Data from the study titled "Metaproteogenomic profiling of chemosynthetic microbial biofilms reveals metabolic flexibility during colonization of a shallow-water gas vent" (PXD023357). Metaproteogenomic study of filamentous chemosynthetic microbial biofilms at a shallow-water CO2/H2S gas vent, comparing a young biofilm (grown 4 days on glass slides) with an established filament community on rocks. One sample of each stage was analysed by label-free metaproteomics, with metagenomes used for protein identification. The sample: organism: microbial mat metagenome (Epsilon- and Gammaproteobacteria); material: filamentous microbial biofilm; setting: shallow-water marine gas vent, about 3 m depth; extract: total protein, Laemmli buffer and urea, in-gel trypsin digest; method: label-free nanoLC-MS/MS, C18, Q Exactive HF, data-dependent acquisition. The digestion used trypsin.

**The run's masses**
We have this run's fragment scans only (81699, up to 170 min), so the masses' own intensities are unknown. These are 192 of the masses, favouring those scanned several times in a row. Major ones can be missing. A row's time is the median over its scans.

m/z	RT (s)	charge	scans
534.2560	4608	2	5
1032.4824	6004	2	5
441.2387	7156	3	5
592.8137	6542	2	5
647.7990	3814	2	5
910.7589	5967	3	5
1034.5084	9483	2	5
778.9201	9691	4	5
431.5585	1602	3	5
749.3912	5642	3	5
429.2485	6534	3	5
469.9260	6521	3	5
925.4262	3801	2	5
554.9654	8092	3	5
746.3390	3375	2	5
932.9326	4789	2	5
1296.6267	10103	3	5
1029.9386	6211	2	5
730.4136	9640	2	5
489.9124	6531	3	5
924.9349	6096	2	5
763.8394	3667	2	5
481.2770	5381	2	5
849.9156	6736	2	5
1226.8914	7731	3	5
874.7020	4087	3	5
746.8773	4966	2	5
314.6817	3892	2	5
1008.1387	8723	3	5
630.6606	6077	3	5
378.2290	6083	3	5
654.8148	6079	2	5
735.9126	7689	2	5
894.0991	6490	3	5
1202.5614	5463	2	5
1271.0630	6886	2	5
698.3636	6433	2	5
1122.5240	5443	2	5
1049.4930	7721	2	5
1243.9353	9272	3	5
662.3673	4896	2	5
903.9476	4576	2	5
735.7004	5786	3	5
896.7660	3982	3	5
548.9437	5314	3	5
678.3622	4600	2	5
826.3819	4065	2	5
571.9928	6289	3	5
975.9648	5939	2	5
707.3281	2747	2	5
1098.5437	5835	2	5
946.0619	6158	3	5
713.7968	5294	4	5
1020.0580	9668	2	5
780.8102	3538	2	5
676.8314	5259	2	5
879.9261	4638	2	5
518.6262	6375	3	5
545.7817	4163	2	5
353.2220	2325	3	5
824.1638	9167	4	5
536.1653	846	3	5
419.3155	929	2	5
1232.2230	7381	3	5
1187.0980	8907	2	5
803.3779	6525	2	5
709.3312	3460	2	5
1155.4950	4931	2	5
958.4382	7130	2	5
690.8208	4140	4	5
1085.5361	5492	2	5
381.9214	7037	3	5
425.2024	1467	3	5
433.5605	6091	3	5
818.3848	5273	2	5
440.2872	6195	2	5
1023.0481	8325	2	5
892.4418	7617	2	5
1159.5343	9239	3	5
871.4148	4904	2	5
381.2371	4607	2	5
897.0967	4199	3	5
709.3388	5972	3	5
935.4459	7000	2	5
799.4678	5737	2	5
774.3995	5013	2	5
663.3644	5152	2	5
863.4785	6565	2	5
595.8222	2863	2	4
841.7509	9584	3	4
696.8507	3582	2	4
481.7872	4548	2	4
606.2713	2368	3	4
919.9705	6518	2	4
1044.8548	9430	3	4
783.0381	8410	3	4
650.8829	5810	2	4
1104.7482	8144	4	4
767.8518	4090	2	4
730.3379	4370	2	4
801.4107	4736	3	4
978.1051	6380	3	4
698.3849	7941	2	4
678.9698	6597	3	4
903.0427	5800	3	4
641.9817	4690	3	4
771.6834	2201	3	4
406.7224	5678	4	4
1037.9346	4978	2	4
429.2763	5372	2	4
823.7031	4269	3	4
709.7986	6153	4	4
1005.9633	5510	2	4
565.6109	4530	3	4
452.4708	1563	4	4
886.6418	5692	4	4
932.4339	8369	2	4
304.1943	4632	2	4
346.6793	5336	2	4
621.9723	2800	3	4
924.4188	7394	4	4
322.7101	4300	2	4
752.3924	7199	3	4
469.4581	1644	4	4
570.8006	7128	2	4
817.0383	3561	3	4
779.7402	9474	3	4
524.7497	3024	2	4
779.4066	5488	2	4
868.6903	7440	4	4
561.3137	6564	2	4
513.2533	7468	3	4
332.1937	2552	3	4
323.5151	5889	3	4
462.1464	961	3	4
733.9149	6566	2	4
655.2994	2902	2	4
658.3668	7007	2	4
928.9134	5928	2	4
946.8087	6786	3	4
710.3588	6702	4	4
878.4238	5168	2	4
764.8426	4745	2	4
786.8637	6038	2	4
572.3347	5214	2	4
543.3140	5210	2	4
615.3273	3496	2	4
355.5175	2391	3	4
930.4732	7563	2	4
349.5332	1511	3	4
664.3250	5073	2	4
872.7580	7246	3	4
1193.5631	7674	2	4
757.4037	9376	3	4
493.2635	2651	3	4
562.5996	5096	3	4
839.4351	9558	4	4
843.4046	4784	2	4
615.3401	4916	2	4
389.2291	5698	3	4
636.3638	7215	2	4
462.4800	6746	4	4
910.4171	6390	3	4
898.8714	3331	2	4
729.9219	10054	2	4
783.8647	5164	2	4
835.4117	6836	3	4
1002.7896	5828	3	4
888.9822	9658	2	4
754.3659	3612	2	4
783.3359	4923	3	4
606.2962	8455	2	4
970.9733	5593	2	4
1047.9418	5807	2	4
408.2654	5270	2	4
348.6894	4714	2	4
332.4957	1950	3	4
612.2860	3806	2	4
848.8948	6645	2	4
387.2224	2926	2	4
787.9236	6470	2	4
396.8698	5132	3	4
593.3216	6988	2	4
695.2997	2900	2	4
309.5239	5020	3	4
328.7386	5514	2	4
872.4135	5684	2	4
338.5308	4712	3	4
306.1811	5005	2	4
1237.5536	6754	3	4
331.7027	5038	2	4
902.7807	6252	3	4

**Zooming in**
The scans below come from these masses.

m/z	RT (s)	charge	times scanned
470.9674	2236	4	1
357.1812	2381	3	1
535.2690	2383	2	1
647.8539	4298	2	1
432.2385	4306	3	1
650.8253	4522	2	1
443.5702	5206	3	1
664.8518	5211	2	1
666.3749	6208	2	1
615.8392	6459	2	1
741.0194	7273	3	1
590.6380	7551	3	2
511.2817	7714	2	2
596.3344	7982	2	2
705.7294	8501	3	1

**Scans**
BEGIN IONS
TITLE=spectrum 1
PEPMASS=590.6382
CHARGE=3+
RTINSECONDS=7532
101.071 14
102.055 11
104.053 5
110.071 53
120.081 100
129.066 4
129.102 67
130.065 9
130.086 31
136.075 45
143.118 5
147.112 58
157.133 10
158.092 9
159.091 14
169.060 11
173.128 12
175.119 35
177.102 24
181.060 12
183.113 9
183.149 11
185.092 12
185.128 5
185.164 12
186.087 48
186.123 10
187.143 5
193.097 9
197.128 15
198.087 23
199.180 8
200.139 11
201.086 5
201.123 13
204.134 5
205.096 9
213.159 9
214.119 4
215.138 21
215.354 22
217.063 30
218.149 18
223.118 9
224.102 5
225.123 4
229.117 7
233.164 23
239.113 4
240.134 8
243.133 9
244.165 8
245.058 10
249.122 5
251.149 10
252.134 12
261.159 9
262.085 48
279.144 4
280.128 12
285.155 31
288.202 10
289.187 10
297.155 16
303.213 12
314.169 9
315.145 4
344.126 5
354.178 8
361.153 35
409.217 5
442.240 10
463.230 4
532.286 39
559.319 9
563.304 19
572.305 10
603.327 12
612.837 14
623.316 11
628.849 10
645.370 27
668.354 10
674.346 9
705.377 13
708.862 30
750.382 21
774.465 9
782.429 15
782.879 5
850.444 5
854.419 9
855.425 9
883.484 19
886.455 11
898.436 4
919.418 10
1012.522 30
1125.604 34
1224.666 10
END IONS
Sequence: M(+15.99)NVGQVLETHLGWAAK
Certainty: 0.99
Other contenders: none found
Peak assignments: 147.112 -> y1 | 218.149 -> y2 | 289.187 -> y3 | 532.286 -> y5 | 645.370 -> y6 | 782.429 -> y7 | 883.484 -> y8 | 442.240 -> y8²⁺ | 1012.522 -> y9 | 1125.604 -> y10 | 563.304 -> y10²⁺ | 1224.666 -> y11 | 612.837 -> y11²⁺ | 705.377 -> y13²⁺ | 262.085 -> b2 | 361.153 -> b3 | 129.102 -> y1-H2O | 130.086 -> y1-NH3 | 200.139 -> y2-H2O | 201.123 -> y2-NH3 | 668.354 -> y12-NH3²⁺ | 198.087 -> b2-CH4SO | 245.058 -> b2-NH3 | 297.155 -> b3-CH4SO | 344.126 -> b3-NH3 | 354.178 -> b4-CH4SO | 285.155 -> internal VGQ | 315.145 -> internal GWA | 409.217 -> internal THLG | 101.071 -> Q immonium | 102.055 -> E immonium | 104.053 -> M immonium | 110.071 -> H immonium | 159.091 -> W immonium

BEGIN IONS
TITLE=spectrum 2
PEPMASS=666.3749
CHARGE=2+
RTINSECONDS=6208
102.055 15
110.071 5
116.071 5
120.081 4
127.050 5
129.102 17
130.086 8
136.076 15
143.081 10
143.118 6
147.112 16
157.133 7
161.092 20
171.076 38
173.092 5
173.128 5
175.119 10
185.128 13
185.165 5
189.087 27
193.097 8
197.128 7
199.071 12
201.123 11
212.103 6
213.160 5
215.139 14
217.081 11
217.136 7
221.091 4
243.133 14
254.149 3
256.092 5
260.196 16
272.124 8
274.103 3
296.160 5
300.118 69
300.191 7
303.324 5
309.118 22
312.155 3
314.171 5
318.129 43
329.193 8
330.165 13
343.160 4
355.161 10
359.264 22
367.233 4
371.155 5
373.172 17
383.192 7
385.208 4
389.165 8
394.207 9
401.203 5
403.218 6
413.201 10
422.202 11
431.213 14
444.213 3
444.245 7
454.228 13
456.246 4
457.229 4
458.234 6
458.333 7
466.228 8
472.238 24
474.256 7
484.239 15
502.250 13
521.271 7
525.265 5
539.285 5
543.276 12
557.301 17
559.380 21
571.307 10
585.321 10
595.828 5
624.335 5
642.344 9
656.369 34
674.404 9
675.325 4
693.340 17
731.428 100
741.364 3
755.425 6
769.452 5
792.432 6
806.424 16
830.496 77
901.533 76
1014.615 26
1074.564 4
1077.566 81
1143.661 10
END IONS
Sequence: TSELAVGDTVVIK
Certainty: 0.99
Other contenders: none found
Peak assignments: 147.112 -> y1 | 260.196 -> y2 | 359.264 -> y3 | 458.333 -> y4 | 559.380 -> y5 | 674.404 -> y6 | 731.428 -> y7 | 830.496 -> y8 | 901.533 -> y9 | 1014.615 -> y10 | 1143.661 -> y11 | 189.087 -> b2 | 318.129 -> b3 | 431.213 -> b4 | 502.250 -> b5 | 129.102 -> y1-H2O | 130.086 -> y1-NH3 | 329.193 -> y6-NH3²⁺ | 171.076 -> b2-H2O | 300.118 -> b3-H2O | 413.201 -> b4-H2O | 484.239 -> b5-H2O | 161.092 -> a2 | 403.218 -> a4 | 474.256 -> a5 | 157.133 -> internal LA-CO | 173.128 -> internal TV-CO | 185.128 -> internal LA | 185.165 -> internal VI-CO | 199.071 -> internal SE-H2O | 201.123 -> internal TV | 213.160 -> internal VI | 215.139 -> internal EL-CO | 217.081 -> internal SE | 243.133 -> internal EL | 256.092 -> internal GDT-H2O | 272.124 -> internal VGD | 274.103 -> internal GDT | 296.160 -> internal ELA-H2O | 300.191 -> internal TVV | 312.155 -> internal SEL-H2O | 314.171 -> internal ELA | 330.165 -> internal SEL | 343.160 -> internal AVGD | 373.172 -> internal VGDT | 401.203 -> internal SELA | 102.055 -> E immonium

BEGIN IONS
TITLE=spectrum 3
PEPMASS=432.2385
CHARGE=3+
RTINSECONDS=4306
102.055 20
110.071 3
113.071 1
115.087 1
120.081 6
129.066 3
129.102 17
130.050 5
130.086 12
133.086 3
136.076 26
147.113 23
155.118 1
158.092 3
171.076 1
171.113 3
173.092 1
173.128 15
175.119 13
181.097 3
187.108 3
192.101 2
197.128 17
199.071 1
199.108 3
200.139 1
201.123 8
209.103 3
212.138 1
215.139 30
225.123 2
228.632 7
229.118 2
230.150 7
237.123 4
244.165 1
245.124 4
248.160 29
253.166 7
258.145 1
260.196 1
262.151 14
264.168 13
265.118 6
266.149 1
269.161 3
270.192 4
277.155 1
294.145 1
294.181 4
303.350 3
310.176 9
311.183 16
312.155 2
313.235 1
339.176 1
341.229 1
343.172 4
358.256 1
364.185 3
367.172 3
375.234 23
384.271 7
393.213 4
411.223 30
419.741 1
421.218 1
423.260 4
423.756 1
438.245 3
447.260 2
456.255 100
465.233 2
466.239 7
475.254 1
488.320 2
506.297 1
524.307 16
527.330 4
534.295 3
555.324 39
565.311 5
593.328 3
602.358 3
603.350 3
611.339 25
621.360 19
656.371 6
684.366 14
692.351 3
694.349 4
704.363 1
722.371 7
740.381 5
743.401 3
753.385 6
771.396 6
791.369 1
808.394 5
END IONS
Sequence: LRADVESLYTK
Certainty: 0.99
Other contenders: none found
Peak assignments: 147.113 -> y1 | 248.160 -> y2 | 411.223 -> y3 | 524.307 -> y4 | 611.339 -> y5 | 740.381 -> y6 | 270.192 -> b2 | 341.229 -> b3 | 456.255 -> b4 | 228.632 -> b4²⁺ | 555.324 -> b5 | 684.366 -> b6 | 771.396 -> b7 | 129.102 -> y1-H2O | 130.086 -> y1-NH3 | 230.150 -> y2-H2O | 393.213 -> y3-H2O | 506.297 -> y4-H2O | 593.328 -> y5-H2O | 722.371 -> y6-H2O | 253.166 -> b2-NH3 | 438.245 -> b4-H2O | 269.161 -> b5-H2O²⁺ | 753.385 -> b7-H2O | 313.235 -> a3 | 527.330 -> a5 | 656.371 -> a6 | 743.401 -> a7 | 173.128 -> internal SL-CO | 201.123 -> internal SL | 229.118 -> internal VE | 237.123 -> internal YT-CO | 265.118 -> internal YT | 277.155 -> internal LY | 343.172 -> internal RAD | 364.185 -> internal SLY | 465.233 -> internal SLYT | 102.055 -> E immonium | 136.076 -> Y immonium

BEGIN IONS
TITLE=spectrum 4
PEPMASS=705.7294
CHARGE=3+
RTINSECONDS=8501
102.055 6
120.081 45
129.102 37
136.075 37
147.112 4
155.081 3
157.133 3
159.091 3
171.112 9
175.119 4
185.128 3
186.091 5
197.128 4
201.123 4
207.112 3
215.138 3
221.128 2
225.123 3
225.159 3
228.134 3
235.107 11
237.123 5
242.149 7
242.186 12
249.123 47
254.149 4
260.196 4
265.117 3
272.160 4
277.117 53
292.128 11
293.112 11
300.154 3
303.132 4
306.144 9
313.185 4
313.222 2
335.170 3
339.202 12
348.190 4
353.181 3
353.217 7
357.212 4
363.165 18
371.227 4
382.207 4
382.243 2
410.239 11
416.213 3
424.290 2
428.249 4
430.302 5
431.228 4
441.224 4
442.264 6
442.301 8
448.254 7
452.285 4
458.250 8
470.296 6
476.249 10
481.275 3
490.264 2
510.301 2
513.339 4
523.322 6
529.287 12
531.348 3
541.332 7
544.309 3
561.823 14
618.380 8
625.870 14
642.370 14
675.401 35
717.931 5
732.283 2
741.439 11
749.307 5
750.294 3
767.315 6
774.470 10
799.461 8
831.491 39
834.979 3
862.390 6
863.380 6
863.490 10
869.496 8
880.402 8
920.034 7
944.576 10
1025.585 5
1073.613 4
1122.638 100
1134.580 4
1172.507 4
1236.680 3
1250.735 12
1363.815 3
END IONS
Sequence: FELGAYALKPGVQVIAPWR
Certainty: 0.99
Other contenders: none found
Peak assignments: 175.119 -> y1 | 458.250 -> y3 | 529.287 -> y4 | 642.370 -> y5 | 741.439 -> y6 | 371.227 -> y6²⁺ | 869.496 -> y7 | 1025.585 -> y9 | 1122.638 -> y10 | 561.823 -> y10²⁺ | 1250.735 -> y11 | 625.870 -> y11²⁺ | 1363.815 -> y12 | 717.931 -> y13²⁺ | 799.461 -> y14²⁺ | 834.979 -> y15²⁺ | 863.490 -> y16²⁺ | 920.034 -> y17²⁺ | 277.117 -> b2 | 441.224 -> y3-NH3 | 249.123 -> a2 | 155.081 -> internal PG | 157.133 -> internal AL-CO | 171.112 -> internal LG | 185.128 -> internal AL | 207.112 -> internal AY-CO | 228.134 -> internal VQ | 235.107 -> internal AY | 242.149 -> internal LGA | 242.186 -> internal LK | 254.149 -> internal PGV | 292.128 -> internal GAY | 300.154 -> internal ELG | 306.144 -> internal AYA | 313.222 -> internal ALK | 348.190 -> internal YAL | 363.165 -> internal GAYA | 382.207 -> internal PGVQ | 382.243 -> internal KPGV | 481.275 -> internal PGVQV | 102.055 -> E immonium | 120.081 -> F immonium | 136.075 -> Y immonium | 159.091 -> W immonium

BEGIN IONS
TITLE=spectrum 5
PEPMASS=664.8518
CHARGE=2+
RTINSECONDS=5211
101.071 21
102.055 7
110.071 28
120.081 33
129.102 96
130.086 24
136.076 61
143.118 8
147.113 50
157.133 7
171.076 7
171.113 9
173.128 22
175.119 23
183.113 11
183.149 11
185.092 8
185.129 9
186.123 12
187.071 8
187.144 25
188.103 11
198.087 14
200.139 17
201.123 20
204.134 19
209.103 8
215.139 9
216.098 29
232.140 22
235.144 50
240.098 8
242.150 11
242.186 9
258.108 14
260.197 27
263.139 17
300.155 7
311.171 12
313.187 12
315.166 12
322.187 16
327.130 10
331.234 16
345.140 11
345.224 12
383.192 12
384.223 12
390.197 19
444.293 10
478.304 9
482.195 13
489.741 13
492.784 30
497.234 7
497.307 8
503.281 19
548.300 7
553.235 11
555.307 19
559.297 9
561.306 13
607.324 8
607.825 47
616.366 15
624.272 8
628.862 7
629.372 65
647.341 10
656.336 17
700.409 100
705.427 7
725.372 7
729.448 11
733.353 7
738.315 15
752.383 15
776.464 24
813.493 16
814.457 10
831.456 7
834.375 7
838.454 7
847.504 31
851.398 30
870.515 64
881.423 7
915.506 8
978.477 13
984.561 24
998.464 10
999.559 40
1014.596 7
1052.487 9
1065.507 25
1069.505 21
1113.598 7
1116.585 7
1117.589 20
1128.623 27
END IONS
Sequence: NTEHAANLFALK
Certainty: 0.99
Other contenders: none found
Peak assignments: 147.113 -> y1 | 260.197 -> y2 | 331.234 -> y3 | 478.304 -> y4 | 705.427 -> y6 | 776.464 -> y7 | 847.504 -> y8 | 984.561 -> y9 | 492.784 -> y9²⁺ | 1113.598 -> y10 | 607.825 -> y11²⁺ | 216.098 -> b2 | 345.140 -> b3 | 482.195 -> b4 | 553.235 -> b5 | 624.272 -> b6 | 738.315 -> b7 | 851.398 -> b8 | 998.464 -> b9 | 1069.505 -> b10 | 129.102 -> y1-H2O | 130.086 -> y1-NH3 | 242.186 -> y2-H2O | 548.300 -> y10-H2O²⁺ | 198.087 -> b2-H2O | 327.130 -> b3-H2O | 834.375 -> b8-NH3 | 1052.487 -> b10-NH3 | 188.103 -> a2 | 656.336 -> parent-NH3²⁺ | 102.055 -> E immonium | 110.071 -> H immonium | 120.081 -> F immonium

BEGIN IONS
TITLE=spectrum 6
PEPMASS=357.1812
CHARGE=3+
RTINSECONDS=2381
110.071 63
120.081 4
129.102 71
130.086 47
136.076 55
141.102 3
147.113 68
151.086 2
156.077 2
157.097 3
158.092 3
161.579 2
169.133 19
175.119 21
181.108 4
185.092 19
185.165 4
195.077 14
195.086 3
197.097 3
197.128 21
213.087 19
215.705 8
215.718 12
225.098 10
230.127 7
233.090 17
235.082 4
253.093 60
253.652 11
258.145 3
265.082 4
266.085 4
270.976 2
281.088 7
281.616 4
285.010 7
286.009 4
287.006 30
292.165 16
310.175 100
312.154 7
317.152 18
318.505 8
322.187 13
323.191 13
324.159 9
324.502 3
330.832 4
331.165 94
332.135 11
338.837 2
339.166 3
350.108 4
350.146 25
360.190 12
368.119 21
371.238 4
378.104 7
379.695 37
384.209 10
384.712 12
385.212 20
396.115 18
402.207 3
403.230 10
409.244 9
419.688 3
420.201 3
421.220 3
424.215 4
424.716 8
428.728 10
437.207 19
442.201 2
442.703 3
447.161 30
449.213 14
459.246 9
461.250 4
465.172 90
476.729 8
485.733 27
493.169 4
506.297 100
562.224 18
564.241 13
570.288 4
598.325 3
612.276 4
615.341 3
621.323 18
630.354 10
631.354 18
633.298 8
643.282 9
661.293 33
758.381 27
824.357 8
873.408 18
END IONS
Sequence: VPDHDPVYK
Certainty: 0.99
Other contenders: none found
Peak assignments: 147.113 -> y1 | 310.175 -> y2 | 409.244 -> y3 | 506.297 -> y4 | 253.652 -> y4²⁺ | 621.323 -> y5 | 758.381 -> y6 | 379.695 -> y6²⁺ | 873.408 -> y7 | 437.207 -> y7²⁺ | 485.733 -> y8²⁺ | 324.159 -> y8³⁺ | 197.128 -> b2 | 312.154 -> b3 | 449.213 -> b4 | 564.241 -> b5 | 661.293 -> b6 | 129.102 -> y1-H2O | 130.086 -> y1-NH3 | 292.165 -> y2-H2O | 476.729 -> y8-H2O²⁺ | 643.282 -> b6-H2O | 169.133 -> a2 | 421.220 -> a4 | 633.298 -> a6 | 185.092 -> internal PD-CO | 213.087 -> internal PD | 225.098 -> internal DH-CO | 253.093 -> internal DH | 350.146 -> internal PDH | 360.190 -> internal PVY | 368.119 -> internal DHD | 465.172 -> internal PDHD | 562.224 -> internal PDHDP | 110.071 -> H immonium | 136.076 -> Y immonium

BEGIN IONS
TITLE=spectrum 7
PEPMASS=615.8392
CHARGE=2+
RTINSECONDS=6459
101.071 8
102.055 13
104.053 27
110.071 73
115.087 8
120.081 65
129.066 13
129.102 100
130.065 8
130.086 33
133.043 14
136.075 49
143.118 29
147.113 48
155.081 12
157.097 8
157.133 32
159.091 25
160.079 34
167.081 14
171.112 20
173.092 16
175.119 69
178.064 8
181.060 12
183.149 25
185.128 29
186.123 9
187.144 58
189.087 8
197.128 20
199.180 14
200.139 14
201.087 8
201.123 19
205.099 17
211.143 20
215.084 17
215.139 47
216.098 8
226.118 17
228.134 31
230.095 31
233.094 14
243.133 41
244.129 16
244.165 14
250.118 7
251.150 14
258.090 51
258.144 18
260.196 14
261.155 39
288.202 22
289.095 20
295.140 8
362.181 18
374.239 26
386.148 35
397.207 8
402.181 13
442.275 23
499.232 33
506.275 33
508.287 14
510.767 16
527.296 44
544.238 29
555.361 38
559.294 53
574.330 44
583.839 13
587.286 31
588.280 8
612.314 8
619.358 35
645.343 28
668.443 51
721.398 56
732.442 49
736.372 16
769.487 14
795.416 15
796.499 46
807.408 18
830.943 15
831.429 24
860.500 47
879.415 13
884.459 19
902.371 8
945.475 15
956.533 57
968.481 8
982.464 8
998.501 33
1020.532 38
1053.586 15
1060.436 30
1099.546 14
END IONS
Sequence: IPC(+57.02)QLILM(+15.99)AR
Certainty: 0.99
Other contenders: none found
Peak assignments: 175.119 -> y1 | 506.275 -> y4 | 619.358 -> y5 | 732.442 -> y6 | 860.500 -> y7 | 1020.532 -> y8 | 510.767 -> y8²⁺ | 559.294 -> y9²⁺ | 211.143 -> b2 | 499.232 -> b4 | 612.314 -> b5 | 442.275 -> y4-CH4SO | 555.361 -> y5-CH4SO | 668.443 -> y6-CH4SO | 796.499 -> y7-CH4SO | 956.533 -> y8-CH4SO | 1053.586 -> y9-CH4SO | 527.296 -> y9-CH4SO²⁺ | 183.149 -> a2 | 583.839 -> parent-CH4SO²⁺ | 101.071 -> Q immonium | 104.053 -> M immonium | 133.043 -> C(cam) immonium

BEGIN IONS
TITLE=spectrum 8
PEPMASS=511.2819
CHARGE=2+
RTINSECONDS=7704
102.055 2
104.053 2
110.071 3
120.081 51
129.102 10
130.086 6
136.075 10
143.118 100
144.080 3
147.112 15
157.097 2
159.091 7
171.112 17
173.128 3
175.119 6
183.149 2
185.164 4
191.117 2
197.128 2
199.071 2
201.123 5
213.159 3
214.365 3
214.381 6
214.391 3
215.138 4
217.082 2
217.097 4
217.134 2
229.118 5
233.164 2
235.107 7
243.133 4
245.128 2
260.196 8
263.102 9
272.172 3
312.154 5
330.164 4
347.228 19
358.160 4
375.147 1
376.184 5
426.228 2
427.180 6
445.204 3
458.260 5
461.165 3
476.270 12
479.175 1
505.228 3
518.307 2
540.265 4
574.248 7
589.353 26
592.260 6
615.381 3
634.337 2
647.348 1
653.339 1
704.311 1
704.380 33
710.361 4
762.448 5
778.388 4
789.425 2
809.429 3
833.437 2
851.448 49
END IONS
Sequence: GIFDIESIK
Certainty: 0.99
Other contenders: none found
Peak assignments: 147.112 -> y1 | 260.196 -> y2 | 347.228 -> y3 | 476.270 -> y4 | 589.353 -> y5 | 704.380 -> y6 | 851.448 -> y7 | 426.228 -> y7²⁺ | 171.112 -> b2 | 129.102 -> y1-H2O | 130.086 -> y1-NH3 | 458.260 -> y4-H2O | 833.437 -> y7-H2O | 143.118 -> a2 | 173.128 -> internal SI-CO | 199.071 -> internal ES-H2O | 201.123 -> internal SI | 215.138 -> internal IE-CO | 217.082 -> internal ES | 229.118 -> internal DI | 235.107 -> internal FD-CO | 243.133 -> internal IE | 263.102 -> internal FD | 312.154 -> internal IES-H2O | 330.164 -> internal IES | 358.160 -> internal DIE | 376.184 -> internal IFD | 505.228 -> internal FDIE | 102.055 -> E immonium | 120.081 -> F immonium

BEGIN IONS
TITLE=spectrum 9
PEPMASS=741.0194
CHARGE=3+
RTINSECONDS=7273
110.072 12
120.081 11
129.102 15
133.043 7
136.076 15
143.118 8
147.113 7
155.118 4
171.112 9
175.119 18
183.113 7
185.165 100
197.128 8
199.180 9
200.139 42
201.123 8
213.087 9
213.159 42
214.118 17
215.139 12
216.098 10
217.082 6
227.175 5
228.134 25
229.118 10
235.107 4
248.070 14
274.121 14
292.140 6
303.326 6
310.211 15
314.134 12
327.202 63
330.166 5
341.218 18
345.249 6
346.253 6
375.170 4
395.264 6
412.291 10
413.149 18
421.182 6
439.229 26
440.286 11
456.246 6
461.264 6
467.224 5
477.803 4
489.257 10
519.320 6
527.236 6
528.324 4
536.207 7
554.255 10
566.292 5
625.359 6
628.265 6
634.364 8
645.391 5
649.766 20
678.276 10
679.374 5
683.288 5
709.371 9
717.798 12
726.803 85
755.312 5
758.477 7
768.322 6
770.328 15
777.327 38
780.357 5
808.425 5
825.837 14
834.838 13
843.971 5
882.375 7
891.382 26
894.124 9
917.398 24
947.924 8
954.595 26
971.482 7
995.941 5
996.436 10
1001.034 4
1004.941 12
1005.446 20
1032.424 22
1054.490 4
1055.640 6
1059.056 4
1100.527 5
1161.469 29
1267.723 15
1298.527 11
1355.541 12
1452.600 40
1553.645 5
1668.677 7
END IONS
Sequence: LVNLLDTPGHEDFSEDTYR
Certainty: 0.50
Other contenders: IVNLLDTPGHEDFSEDTYR, probability 0.50
I/L variants: identical fragment masses.
Peak assignments for the leading candidate: 175.119 -> y1 | 439.229 -> y3 | 554.255 -> y4 | 770.328 -> y6 | 917.398 -> y7 | 1032.424 -> y8 | 1161.469 -> y9 | 1298.527 -> y10 | 649.766 -> y10²⁺ | 1355.541 -> y11 | 678.276 -> y11²⁺ | 1452.600 -> y12 | 726.803 -> y12²⁺ | 1553.645 -> y13 | 777.327 -> y13²⁺ | 1668.677 -> y14 | 834.838 -> y14²⁺ | 891.382 -> y15²⁺ | 947.924 -> y16²⁺ | 1004.941 -> y17²⁺ | 213.159 -> b2 | 327.202 -> b3 | 440.286 -> b4 | 717.798 -> y12-H2O²⁺ | 768.322 -> y13-H2O²⁺ | 825.837 -> y14-H2O²⁺ | 882.375 -> y15-H2O²⁺ | 995.941 -> y17-H2O²⁺ | 996.436 -> y17-NH3²⁺ | 185.165 -> a2 | 412.291 -> a4 | 199.180 -> internal LL-CO | 200.139 -> internal NL-CO | 201.123 -> internal LD-CO | 214.118 -> internal VN | 217.082 -> internal DT | 227.175 -> internal LL | 228.134 -> internal NL | 229.118 -> internal LD | 235.107 -> internal FS | 292.140 -> internal PGH | 314.134 -> internal DTP | 330.166 -> internal LDT | 341.218 -> internal NLL | 421.182 -> internal PGHE | 456.246 -> internal NLLD | 536.207 -> internal PGHED | 110.072 -> H immonium | 120.081 -> F immonium | 136.076 -> Y immonium | 1005.446 -> y17²⁺ 13C

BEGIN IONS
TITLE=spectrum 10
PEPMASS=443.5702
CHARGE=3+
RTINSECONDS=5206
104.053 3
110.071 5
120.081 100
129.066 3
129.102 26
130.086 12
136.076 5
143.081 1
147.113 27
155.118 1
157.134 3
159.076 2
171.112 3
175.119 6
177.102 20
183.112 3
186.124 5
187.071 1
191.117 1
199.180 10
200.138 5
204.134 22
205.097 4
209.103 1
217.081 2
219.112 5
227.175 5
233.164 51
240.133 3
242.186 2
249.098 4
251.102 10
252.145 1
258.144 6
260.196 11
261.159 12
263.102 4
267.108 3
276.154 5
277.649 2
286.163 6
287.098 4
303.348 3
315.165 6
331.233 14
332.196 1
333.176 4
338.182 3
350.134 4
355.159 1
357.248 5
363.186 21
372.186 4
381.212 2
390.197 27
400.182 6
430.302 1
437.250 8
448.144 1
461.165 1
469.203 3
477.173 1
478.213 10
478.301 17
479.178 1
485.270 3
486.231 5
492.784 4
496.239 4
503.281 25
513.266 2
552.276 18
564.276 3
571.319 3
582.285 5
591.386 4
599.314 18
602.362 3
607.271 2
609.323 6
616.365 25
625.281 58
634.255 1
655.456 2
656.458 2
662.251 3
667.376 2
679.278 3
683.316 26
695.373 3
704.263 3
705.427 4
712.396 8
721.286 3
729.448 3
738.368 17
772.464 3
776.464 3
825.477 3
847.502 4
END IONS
Same neutral mass as scan 5, in a different charge state and at about the same time. Recurring here: scan 5's y1, y2, y3, y4, y6, y7, y8 and y9²⁺.
Sequence: NTEHAANLFALK
Certainty: 0.99
Other contenders: none found
Peak assignments: 147.113 -> y1 | 260.196 -> y2 | 331.233 -> y3 | 478.301 -> y4 | 591.386 -> y5 | 705.427 -> y6 | 776.464 -> y7 | 847.502 -> y8 | 492.784 -> y9²⁺ | 129.102 -> y1-H2O | 130.086 -> y1-NH3 | 242.186 -> y2-H2O | 599.314 -> y11-NH3²⁺ | 721.286 -> b7-NH3 | 332.196 -> internal LFA | 110.071 -> H immonium | 120.081 -> F immonium

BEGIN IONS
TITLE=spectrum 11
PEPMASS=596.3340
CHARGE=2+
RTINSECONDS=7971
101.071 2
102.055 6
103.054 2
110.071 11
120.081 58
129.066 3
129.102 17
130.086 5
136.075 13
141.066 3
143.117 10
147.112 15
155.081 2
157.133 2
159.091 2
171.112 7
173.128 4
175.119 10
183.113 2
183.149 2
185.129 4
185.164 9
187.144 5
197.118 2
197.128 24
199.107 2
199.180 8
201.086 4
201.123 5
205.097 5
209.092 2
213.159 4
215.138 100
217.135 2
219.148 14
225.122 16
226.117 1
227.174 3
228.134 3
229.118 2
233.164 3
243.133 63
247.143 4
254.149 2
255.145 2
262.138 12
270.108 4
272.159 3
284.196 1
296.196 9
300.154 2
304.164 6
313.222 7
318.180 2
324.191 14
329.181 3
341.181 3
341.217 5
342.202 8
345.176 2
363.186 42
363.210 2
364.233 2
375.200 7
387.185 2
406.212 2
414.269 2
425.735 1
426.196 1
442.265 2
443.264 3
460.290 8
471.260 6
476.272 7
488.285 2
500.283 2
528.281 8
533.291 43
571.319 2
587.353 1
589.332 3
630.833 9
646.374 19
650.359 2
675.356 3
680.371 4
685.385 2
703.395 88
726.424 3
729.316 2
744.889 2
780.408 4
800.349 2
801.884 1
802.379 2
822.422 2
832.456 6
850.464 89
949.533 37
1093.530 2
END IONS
Sequence: ELVFGLGITDK
Certainty: 0.99
Other contenders: none found
Peak assignments: 147.112 -> y1 | 262.138 -> y2 | 363.186 -> y3 | 476.272 -> y4 | 533.291 -> y5 | 646.374 -> y6 | 703.395 -> y7 | 850.464 -> y8 | 425.735 -> y8²⁺ | 949.533 -> y9 | 243.133 -> b2 | 342.202 -> b3 | 129.102 -> y1-H2O | 130.086 -> y1-NH3 | 345.176 -> y3-H2O | 685.385 -> y7-H2O | 832.456 -> y8-H2O | 225.122 -> b2-H2O | 324.191 -> b3-H2O | 471.260 -> b4-H2O | 528.281 -> b5-H2O | 102.055 -> a1 | 215.138 -> a2 | 143.117 -> internal GL-CO | 171.112 -> internal GL | 185.164 -> internal LV-CO | 205.097 -> internal FG | 213.159 -> internal LV | 219.148 -> internal VF-CO | 228.134 -> internal GLG | 247.143 -> internal VF | 254.149 -> internal GIT-H2O | 272.159 -> internal GIT | 284.196 -> internal LGI | 304.164 -> internal VFG | 318.180 -> internal FGL | 341.217 -> internal GLGI | 375.200 -> internal FGLG | 387.185 -> internal GITD | 120.081 -> F immonium

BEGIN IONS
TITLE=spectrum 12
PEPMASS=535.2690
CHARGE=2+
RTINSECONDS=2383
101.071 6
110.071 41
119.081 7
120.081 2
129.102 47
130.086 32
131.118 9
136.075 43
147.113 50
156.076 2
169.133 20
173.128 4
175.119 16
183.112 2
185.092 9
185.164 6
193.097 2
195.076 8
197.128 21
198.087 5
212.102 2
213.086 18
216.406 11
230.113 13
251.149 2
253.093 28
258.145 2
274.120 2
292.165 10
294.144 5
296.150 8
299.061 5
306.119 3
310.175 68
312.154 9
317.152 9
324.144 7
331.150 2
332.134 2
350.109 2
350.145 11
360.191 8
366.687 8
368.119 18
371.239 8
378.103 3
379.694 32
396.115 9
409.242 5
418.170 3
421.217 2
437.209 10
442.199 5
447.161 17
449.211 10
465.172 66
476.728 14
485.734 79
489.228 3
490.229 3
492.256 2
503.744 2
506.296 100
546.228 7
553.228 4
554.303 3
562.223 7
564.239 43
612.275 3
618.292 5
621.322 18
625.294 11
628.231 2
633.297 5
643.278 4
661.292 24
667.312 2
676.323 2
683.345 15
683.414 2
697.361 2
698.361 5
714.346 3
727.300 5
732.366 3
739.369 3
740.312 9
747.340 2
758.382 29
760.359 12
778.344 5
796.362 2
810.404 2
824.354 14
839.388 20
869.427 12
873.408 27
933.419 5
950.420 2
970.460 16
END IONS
The same neutral mass as scan 6, in a different charge state and at about the same time. The peaks in common include scan 6's y3, y4, y5, y6, y6²⁺, y7, y7²⁺ and y8²⁺.
Sequence: VPDHDPVYK
Certainty: 0.99
Other contenders: none found
Peak assignments: 147.113 -> y1 | 310.175 -> y2 | 409.242 -> y3 | 506.296 -> y4 | 621.322 -> y5 | 758.382 -> y6 | 379.694 -> y6²⁺ | 873.408 -> y7 | 437.209 -> y7²⁺ | 970.460 -> y8 | 485.734 -> y8²⁺ | 197.128 -> b2 | 312.154 -> b3 | 449.211 -> b4 | 564.239 -> b5 | 661.292 -> b6 | 331.150 -> b6²⁺ | 760.359 -> b7 | 129.102 -> y1-H2O | 130.086 -> y1-NH3 | 292.165 -> y2-H2O | 476.728 -> y8-H2O²⁺ | 294.144 -> b3-H2O | 546.228 -> b5-H2O | 643.278 -> b6-H2O | 169.133 -> a2 | 421.217 -> a4 | 633.297 -> a6 | 732.366 -> a7 | 185.092 -> internal PD-CO | 213.086 -> internal PD | 253.093 -> internal DH | 350.145 -> internal PDH | 360.191 -> internal PVY | 368.119 -> internal DHD | 465.172 -> internal PDHD | 562.223 -> internal PDHDP | 110.071 -> H immonium | 136.075 -> Y immonium

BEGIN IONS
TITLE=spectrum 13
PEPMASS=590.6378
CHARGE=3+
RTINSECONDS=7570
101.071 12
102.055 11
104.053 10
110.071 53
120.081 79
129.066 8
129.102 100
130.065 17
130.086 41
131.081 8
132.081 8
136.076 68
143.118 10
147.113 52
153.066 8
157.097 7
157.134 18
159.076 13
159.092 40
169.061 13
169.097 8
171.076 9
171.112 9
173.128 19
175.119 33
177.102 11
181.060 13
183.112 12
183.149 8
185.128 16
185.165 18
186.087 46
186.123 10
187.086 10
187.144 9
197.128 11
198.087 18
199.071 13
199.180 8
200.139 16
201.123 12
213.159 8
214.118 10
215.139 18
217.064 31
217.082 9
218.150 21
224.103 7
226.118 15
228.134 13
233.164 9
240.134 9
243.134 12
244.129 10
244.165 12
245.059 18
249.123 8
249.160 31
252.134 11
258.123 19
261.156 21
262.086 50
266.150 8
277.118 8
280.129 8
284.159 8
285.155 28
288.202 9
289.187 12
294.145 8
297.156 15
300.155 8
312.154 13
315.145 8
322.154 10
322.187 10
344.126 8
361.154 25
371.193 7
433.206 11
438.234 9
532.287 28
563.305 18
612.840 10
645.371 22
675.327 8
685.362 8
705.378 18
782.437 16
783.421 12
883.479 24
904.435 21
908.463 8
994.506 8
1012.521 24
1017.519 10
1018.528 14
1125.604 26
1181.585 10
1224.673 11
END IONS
The same precursor as scan 1. The peaks in common include that scan's y7, y8, y9, y10, y10²⁺, y11, y11²⁺ and y13²⁺.
Sequence: M(+15.99)NVGQVLETHLGWAAK
Certainty: 0.99
Other contenders: none found
Peak assignments: 147.113 -> y1 | 218.150 -> y2 | 289.187 -> y3 | 532.287 -> y5 | 645.371 -> y6 | 782.437 -> y7 | 883.479 -> y8 | 1012.521 -> y9 | 1125.604 -> y10 | 563.305 -> y10²⁺ | 1224.673 -> y11 | 612.840 -> y11²⁺ | 705.378 -> y13²⁺ | 262.086 -> b2 | 361.154 -> b3 | 129.102 -> y1-H2O | 130.086 -> y1-NH3 | 200.139 -> y2-H2O | 201.123 -> y2-NH3 | 994.506 -> y9-H2O | 198.087 -> b2-CH4SO | 245.059 -> b2-NH3 | 297.156 -> b3-CH4SO | 344.126 -> b3-NH3 | 285.155 -> internal VGQ | 315.145 -> internal GWA | 101.071 -> Q immonium | 102.055 -> E immonium | 104.053 -> M immonium | 110.071 -> H immonium | 159.092 -> W immonium

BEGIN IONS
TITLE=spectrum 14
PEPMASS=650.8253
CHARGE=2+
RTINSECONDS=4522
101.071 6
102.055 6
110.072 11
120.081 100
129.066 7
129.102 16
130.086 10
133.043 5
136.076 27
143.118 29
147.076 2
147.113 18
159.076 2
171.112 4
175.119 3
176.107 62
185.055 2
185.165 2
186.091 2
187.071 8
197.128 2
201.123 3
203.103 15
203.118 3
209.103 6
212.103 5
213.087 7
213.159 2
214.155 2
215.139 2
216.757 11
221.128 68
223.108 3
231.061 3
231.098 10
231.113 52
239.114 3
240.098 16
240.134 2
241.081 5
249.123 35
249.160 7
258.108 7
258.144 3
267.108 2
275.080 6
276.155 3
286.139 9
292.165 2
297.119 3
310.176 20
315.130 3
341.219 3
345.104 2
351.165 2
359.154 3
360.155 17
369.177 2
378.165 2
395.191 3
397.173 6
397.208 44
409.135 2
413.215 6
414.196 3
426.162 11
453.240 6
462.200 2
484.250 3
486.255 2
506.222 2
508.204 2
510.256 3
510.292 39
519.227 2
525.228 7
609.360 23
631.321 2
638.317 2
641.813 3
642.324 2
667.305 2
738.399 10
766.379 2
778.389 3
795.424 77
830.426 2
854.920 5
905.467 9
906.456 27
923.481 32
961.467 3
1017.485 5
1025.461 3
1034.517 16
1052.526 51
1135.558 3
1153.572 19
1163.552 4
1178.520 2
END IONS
Sequence: FTEQGEVLSYK
Certainty: 0.99
Other contenders: none found
Peak assignments: 147.113 -> y1 | 310.176 -> y2 | 397.208 -> y3 | 510.292 -> y4 | 609.360 -> y5 | 738.399 -> y6 | 795.424 -> y7 | 923.481 -> y8 | 1052.526 -> y9 | 1153.572 -> y10 | 249.123 -> b2 | 378.165 -> b3 | 506.222 -> b4 | 129.102 -> y1-H2O | 130.086 -> y1-NH3 | 292.165 -> y2-H2O | 905.467 -> y8-H2O | 906.456 -> y8-NH3 | 453.240 -> y8-H2O²⁺ | 1034.517 -> y9-H2O | 1135.558 -> y10-H2O | 231.113 -> b2-H2O | 360.155 -> b3-H2O | 221.128 -> a2 | 641.813 -> parent-H2O²⁺ | 159.076 -> internal GE-CO | 185.165 -> internal VL-CO | 187.071 -> internal GE | 201.123 -> internal LS | 203.103 -> internal TE-CO | 213.087 -> internal TE-H2O | 213.159 -> internal VL | 231.098 -> internal TE | 240.098 -> internal EQ-H2O | 258.108 -> internal EQ | 286.139 -> internal GEV | 297.119 -> internal EQG-H2O | 315.130 -> internal EQG | 359.154 -> internal TEQ | 414.196 -> internal QGEV | 101.071 -> Q immonium | 102.055 -> E immonium | 120.081 -> F immonium | 136.076 -> Y immonium

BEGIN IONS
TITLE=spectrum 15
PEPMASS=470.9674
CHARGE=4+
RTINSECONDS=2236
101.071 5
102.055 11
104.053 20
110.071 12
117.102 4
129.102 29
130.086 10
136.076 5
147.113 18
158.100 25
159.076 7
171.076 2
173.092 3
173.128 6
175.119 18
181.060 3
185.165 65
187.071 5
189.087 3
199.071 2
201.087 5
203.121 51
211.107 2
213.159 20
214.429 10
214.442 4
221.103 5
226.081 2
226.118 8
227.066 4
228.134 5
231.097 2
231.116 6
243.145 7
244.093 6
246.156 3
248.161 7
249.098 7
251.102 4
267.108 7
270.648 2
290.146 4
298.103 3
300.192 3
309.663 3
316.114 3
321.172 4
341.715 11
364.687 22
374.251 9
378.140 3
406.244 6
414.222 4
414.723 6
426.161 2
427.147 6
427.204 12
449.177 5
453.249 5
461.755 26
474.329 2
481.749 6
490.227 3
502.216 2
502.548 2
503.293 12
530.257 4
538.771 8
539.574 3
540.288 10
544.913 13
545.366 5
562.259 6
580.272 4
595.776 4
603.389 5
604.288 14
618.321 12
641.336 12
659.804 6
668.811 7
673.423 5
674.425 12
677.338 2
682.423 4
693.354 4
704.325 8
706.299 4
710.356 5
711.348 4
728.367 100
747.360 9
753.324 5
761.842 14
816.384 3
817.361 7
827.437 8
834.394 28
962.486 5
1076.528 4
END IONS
Sequence: MVQDAEMNKSEDEARK
Certainty: 0.99
Other contenders: none found
Peak assignments: 147.113 -> y1 | 374.251 -> y3 | 503.293 -> y4 | 618.321 -> y5 | 309.663 -> y5²⁺ | 747.360 -> y6 | 834.394 -> y7 | 962.486 -> y8 | 481.749 -> y8²⁺ | 1076.528 -> y9 | 538.771 -> y9²⁺ | 604.288 -> y10²⁺ | 668.811 -> y11²⁺ | 704.325 -> y12²⁺ | 761.842 -> y13²⁺ | 231.116 -> b2 | 129.102 -> y1-H2O | 130.086 -> y1-NH3 | 243.145 -> y4-H2O²⁺ | 816.384 -> y7-H2O | 817.361 -> y7-NH3 | 530.257 -> y9-NH3²⁺ | 595.776 -> y10-NH3²⁺ | 659.804 -> y11-H2O²⁺ | 753.324 -> y13-NH3²⁺ | 203.121 -> a2 | 298.103 -> internal DAE-H2O | 316.114 -> internal DAE | 101.071 -> Q immonium | 102.055 -> E immonium | 104.053 -> M immonium

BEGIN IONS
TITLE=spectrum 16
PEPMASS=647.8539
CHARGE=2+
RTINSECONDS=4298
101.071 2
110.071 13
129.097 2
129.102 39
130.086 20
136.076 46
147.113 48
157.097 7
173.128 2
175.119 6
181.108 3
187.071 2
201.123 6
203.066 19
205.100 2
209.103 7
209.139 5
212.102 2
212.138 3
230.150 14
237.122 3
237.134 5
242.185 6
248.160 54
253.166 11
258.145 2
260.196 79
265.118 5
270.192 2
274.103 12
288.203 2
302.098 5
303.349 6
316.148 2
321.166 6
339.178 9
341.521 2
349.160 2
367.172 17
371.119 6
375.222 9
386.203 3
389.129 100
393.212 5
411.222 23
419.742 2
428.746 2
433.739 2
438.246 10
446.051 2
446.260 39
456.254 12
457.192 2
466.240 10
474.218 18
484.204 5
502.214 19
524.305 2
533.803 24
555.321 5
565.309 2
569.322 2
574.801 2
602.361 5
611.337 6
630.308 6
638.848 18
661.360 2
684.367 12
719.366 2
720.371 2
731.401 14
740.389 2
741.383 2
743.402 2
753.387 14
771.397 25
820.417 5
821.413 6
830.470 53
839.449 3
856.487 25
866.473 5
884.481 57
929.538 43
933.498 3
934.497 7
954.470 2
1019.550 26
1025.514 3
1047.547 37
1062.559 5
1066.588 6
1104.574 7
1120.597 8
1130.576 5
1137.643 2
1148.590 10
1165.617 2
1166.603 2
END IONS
Same neutral mass as scan 3, in a different charge state and at about the same time. The peaks in common include that scan's b6, b7, y1, y2, y3, y4, y5 and y6.
Sequence: LRADVESLYTK
Certainty: 0.99
Other contenders: none found
Peak assignments: 147.113 -> y1 | 248.160 -> y2 | 411.222 -> y3 | 524.305 -> y4 | 611.337 -> y5 | 740.389 -> y6 | 839.449 -> y7 | 954.470 -> y8 | 1025.514 -> y9 | 270.192 -> b2 | 456.254 -> b4 | 555.321 -> b5 | 684.367 -> b6 | 771.397 -> b7 | 386.203 -> b7²⁺ | 884.481 -> b8 | 1047.547 -> b9 | 1148.590 -> b10 | 574.801 -> b10²⁺ | 129.102 -> y1-H2O | 130.086 -> y1-NH3 | 230.150 -> y2-H2O | 393.212 -> y3-H2O | 253.166 -> b2-NH3 | 438.246 -> b4-H2O | 753.387 -> b7-H2O | 866.473 -> b8-H2O | 433.739 -> b8-H2O²⁺ | 1130.576 -> b10-H2O | 743.402 -> a7 | 856.487 -> a8 | 1019.550 -> a9 | 1120.597 -> a10 | 638.848 -> parent-H2O²⁺ | 316.148 -> internal VES | 136.076 -> Y immonium

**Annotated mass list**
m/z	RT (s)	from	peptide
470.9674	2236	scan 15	MVQDAEMNKSEDEARK
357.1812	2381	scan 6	VPDHDPVYK
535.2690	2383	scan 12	VPDHDPVYK
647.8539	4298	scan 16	LRADVESLYTK
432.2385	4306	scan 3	LRADVESLYTK
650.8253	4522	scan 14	FTEQGEVLSYK
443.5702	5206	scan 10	NTEHAANLFALK
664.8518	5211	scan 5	NTEHAANLFALK
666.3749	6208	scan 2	TSELAVGDTVVIK
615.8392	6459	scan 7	IPC(+57.02)QLILM(+15.99)AR
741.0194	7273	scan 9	LVNLLDTPGHEDFSEDTYR (I or L uncertain)
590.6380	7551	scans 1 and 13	M(+15.99)NVGQVLETHLGWAAK
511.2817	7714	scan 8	GIFDIESIK
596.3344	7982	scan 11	ELVFGLGITDK
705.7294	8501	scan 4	FELGAYALKPGVQVIAPWR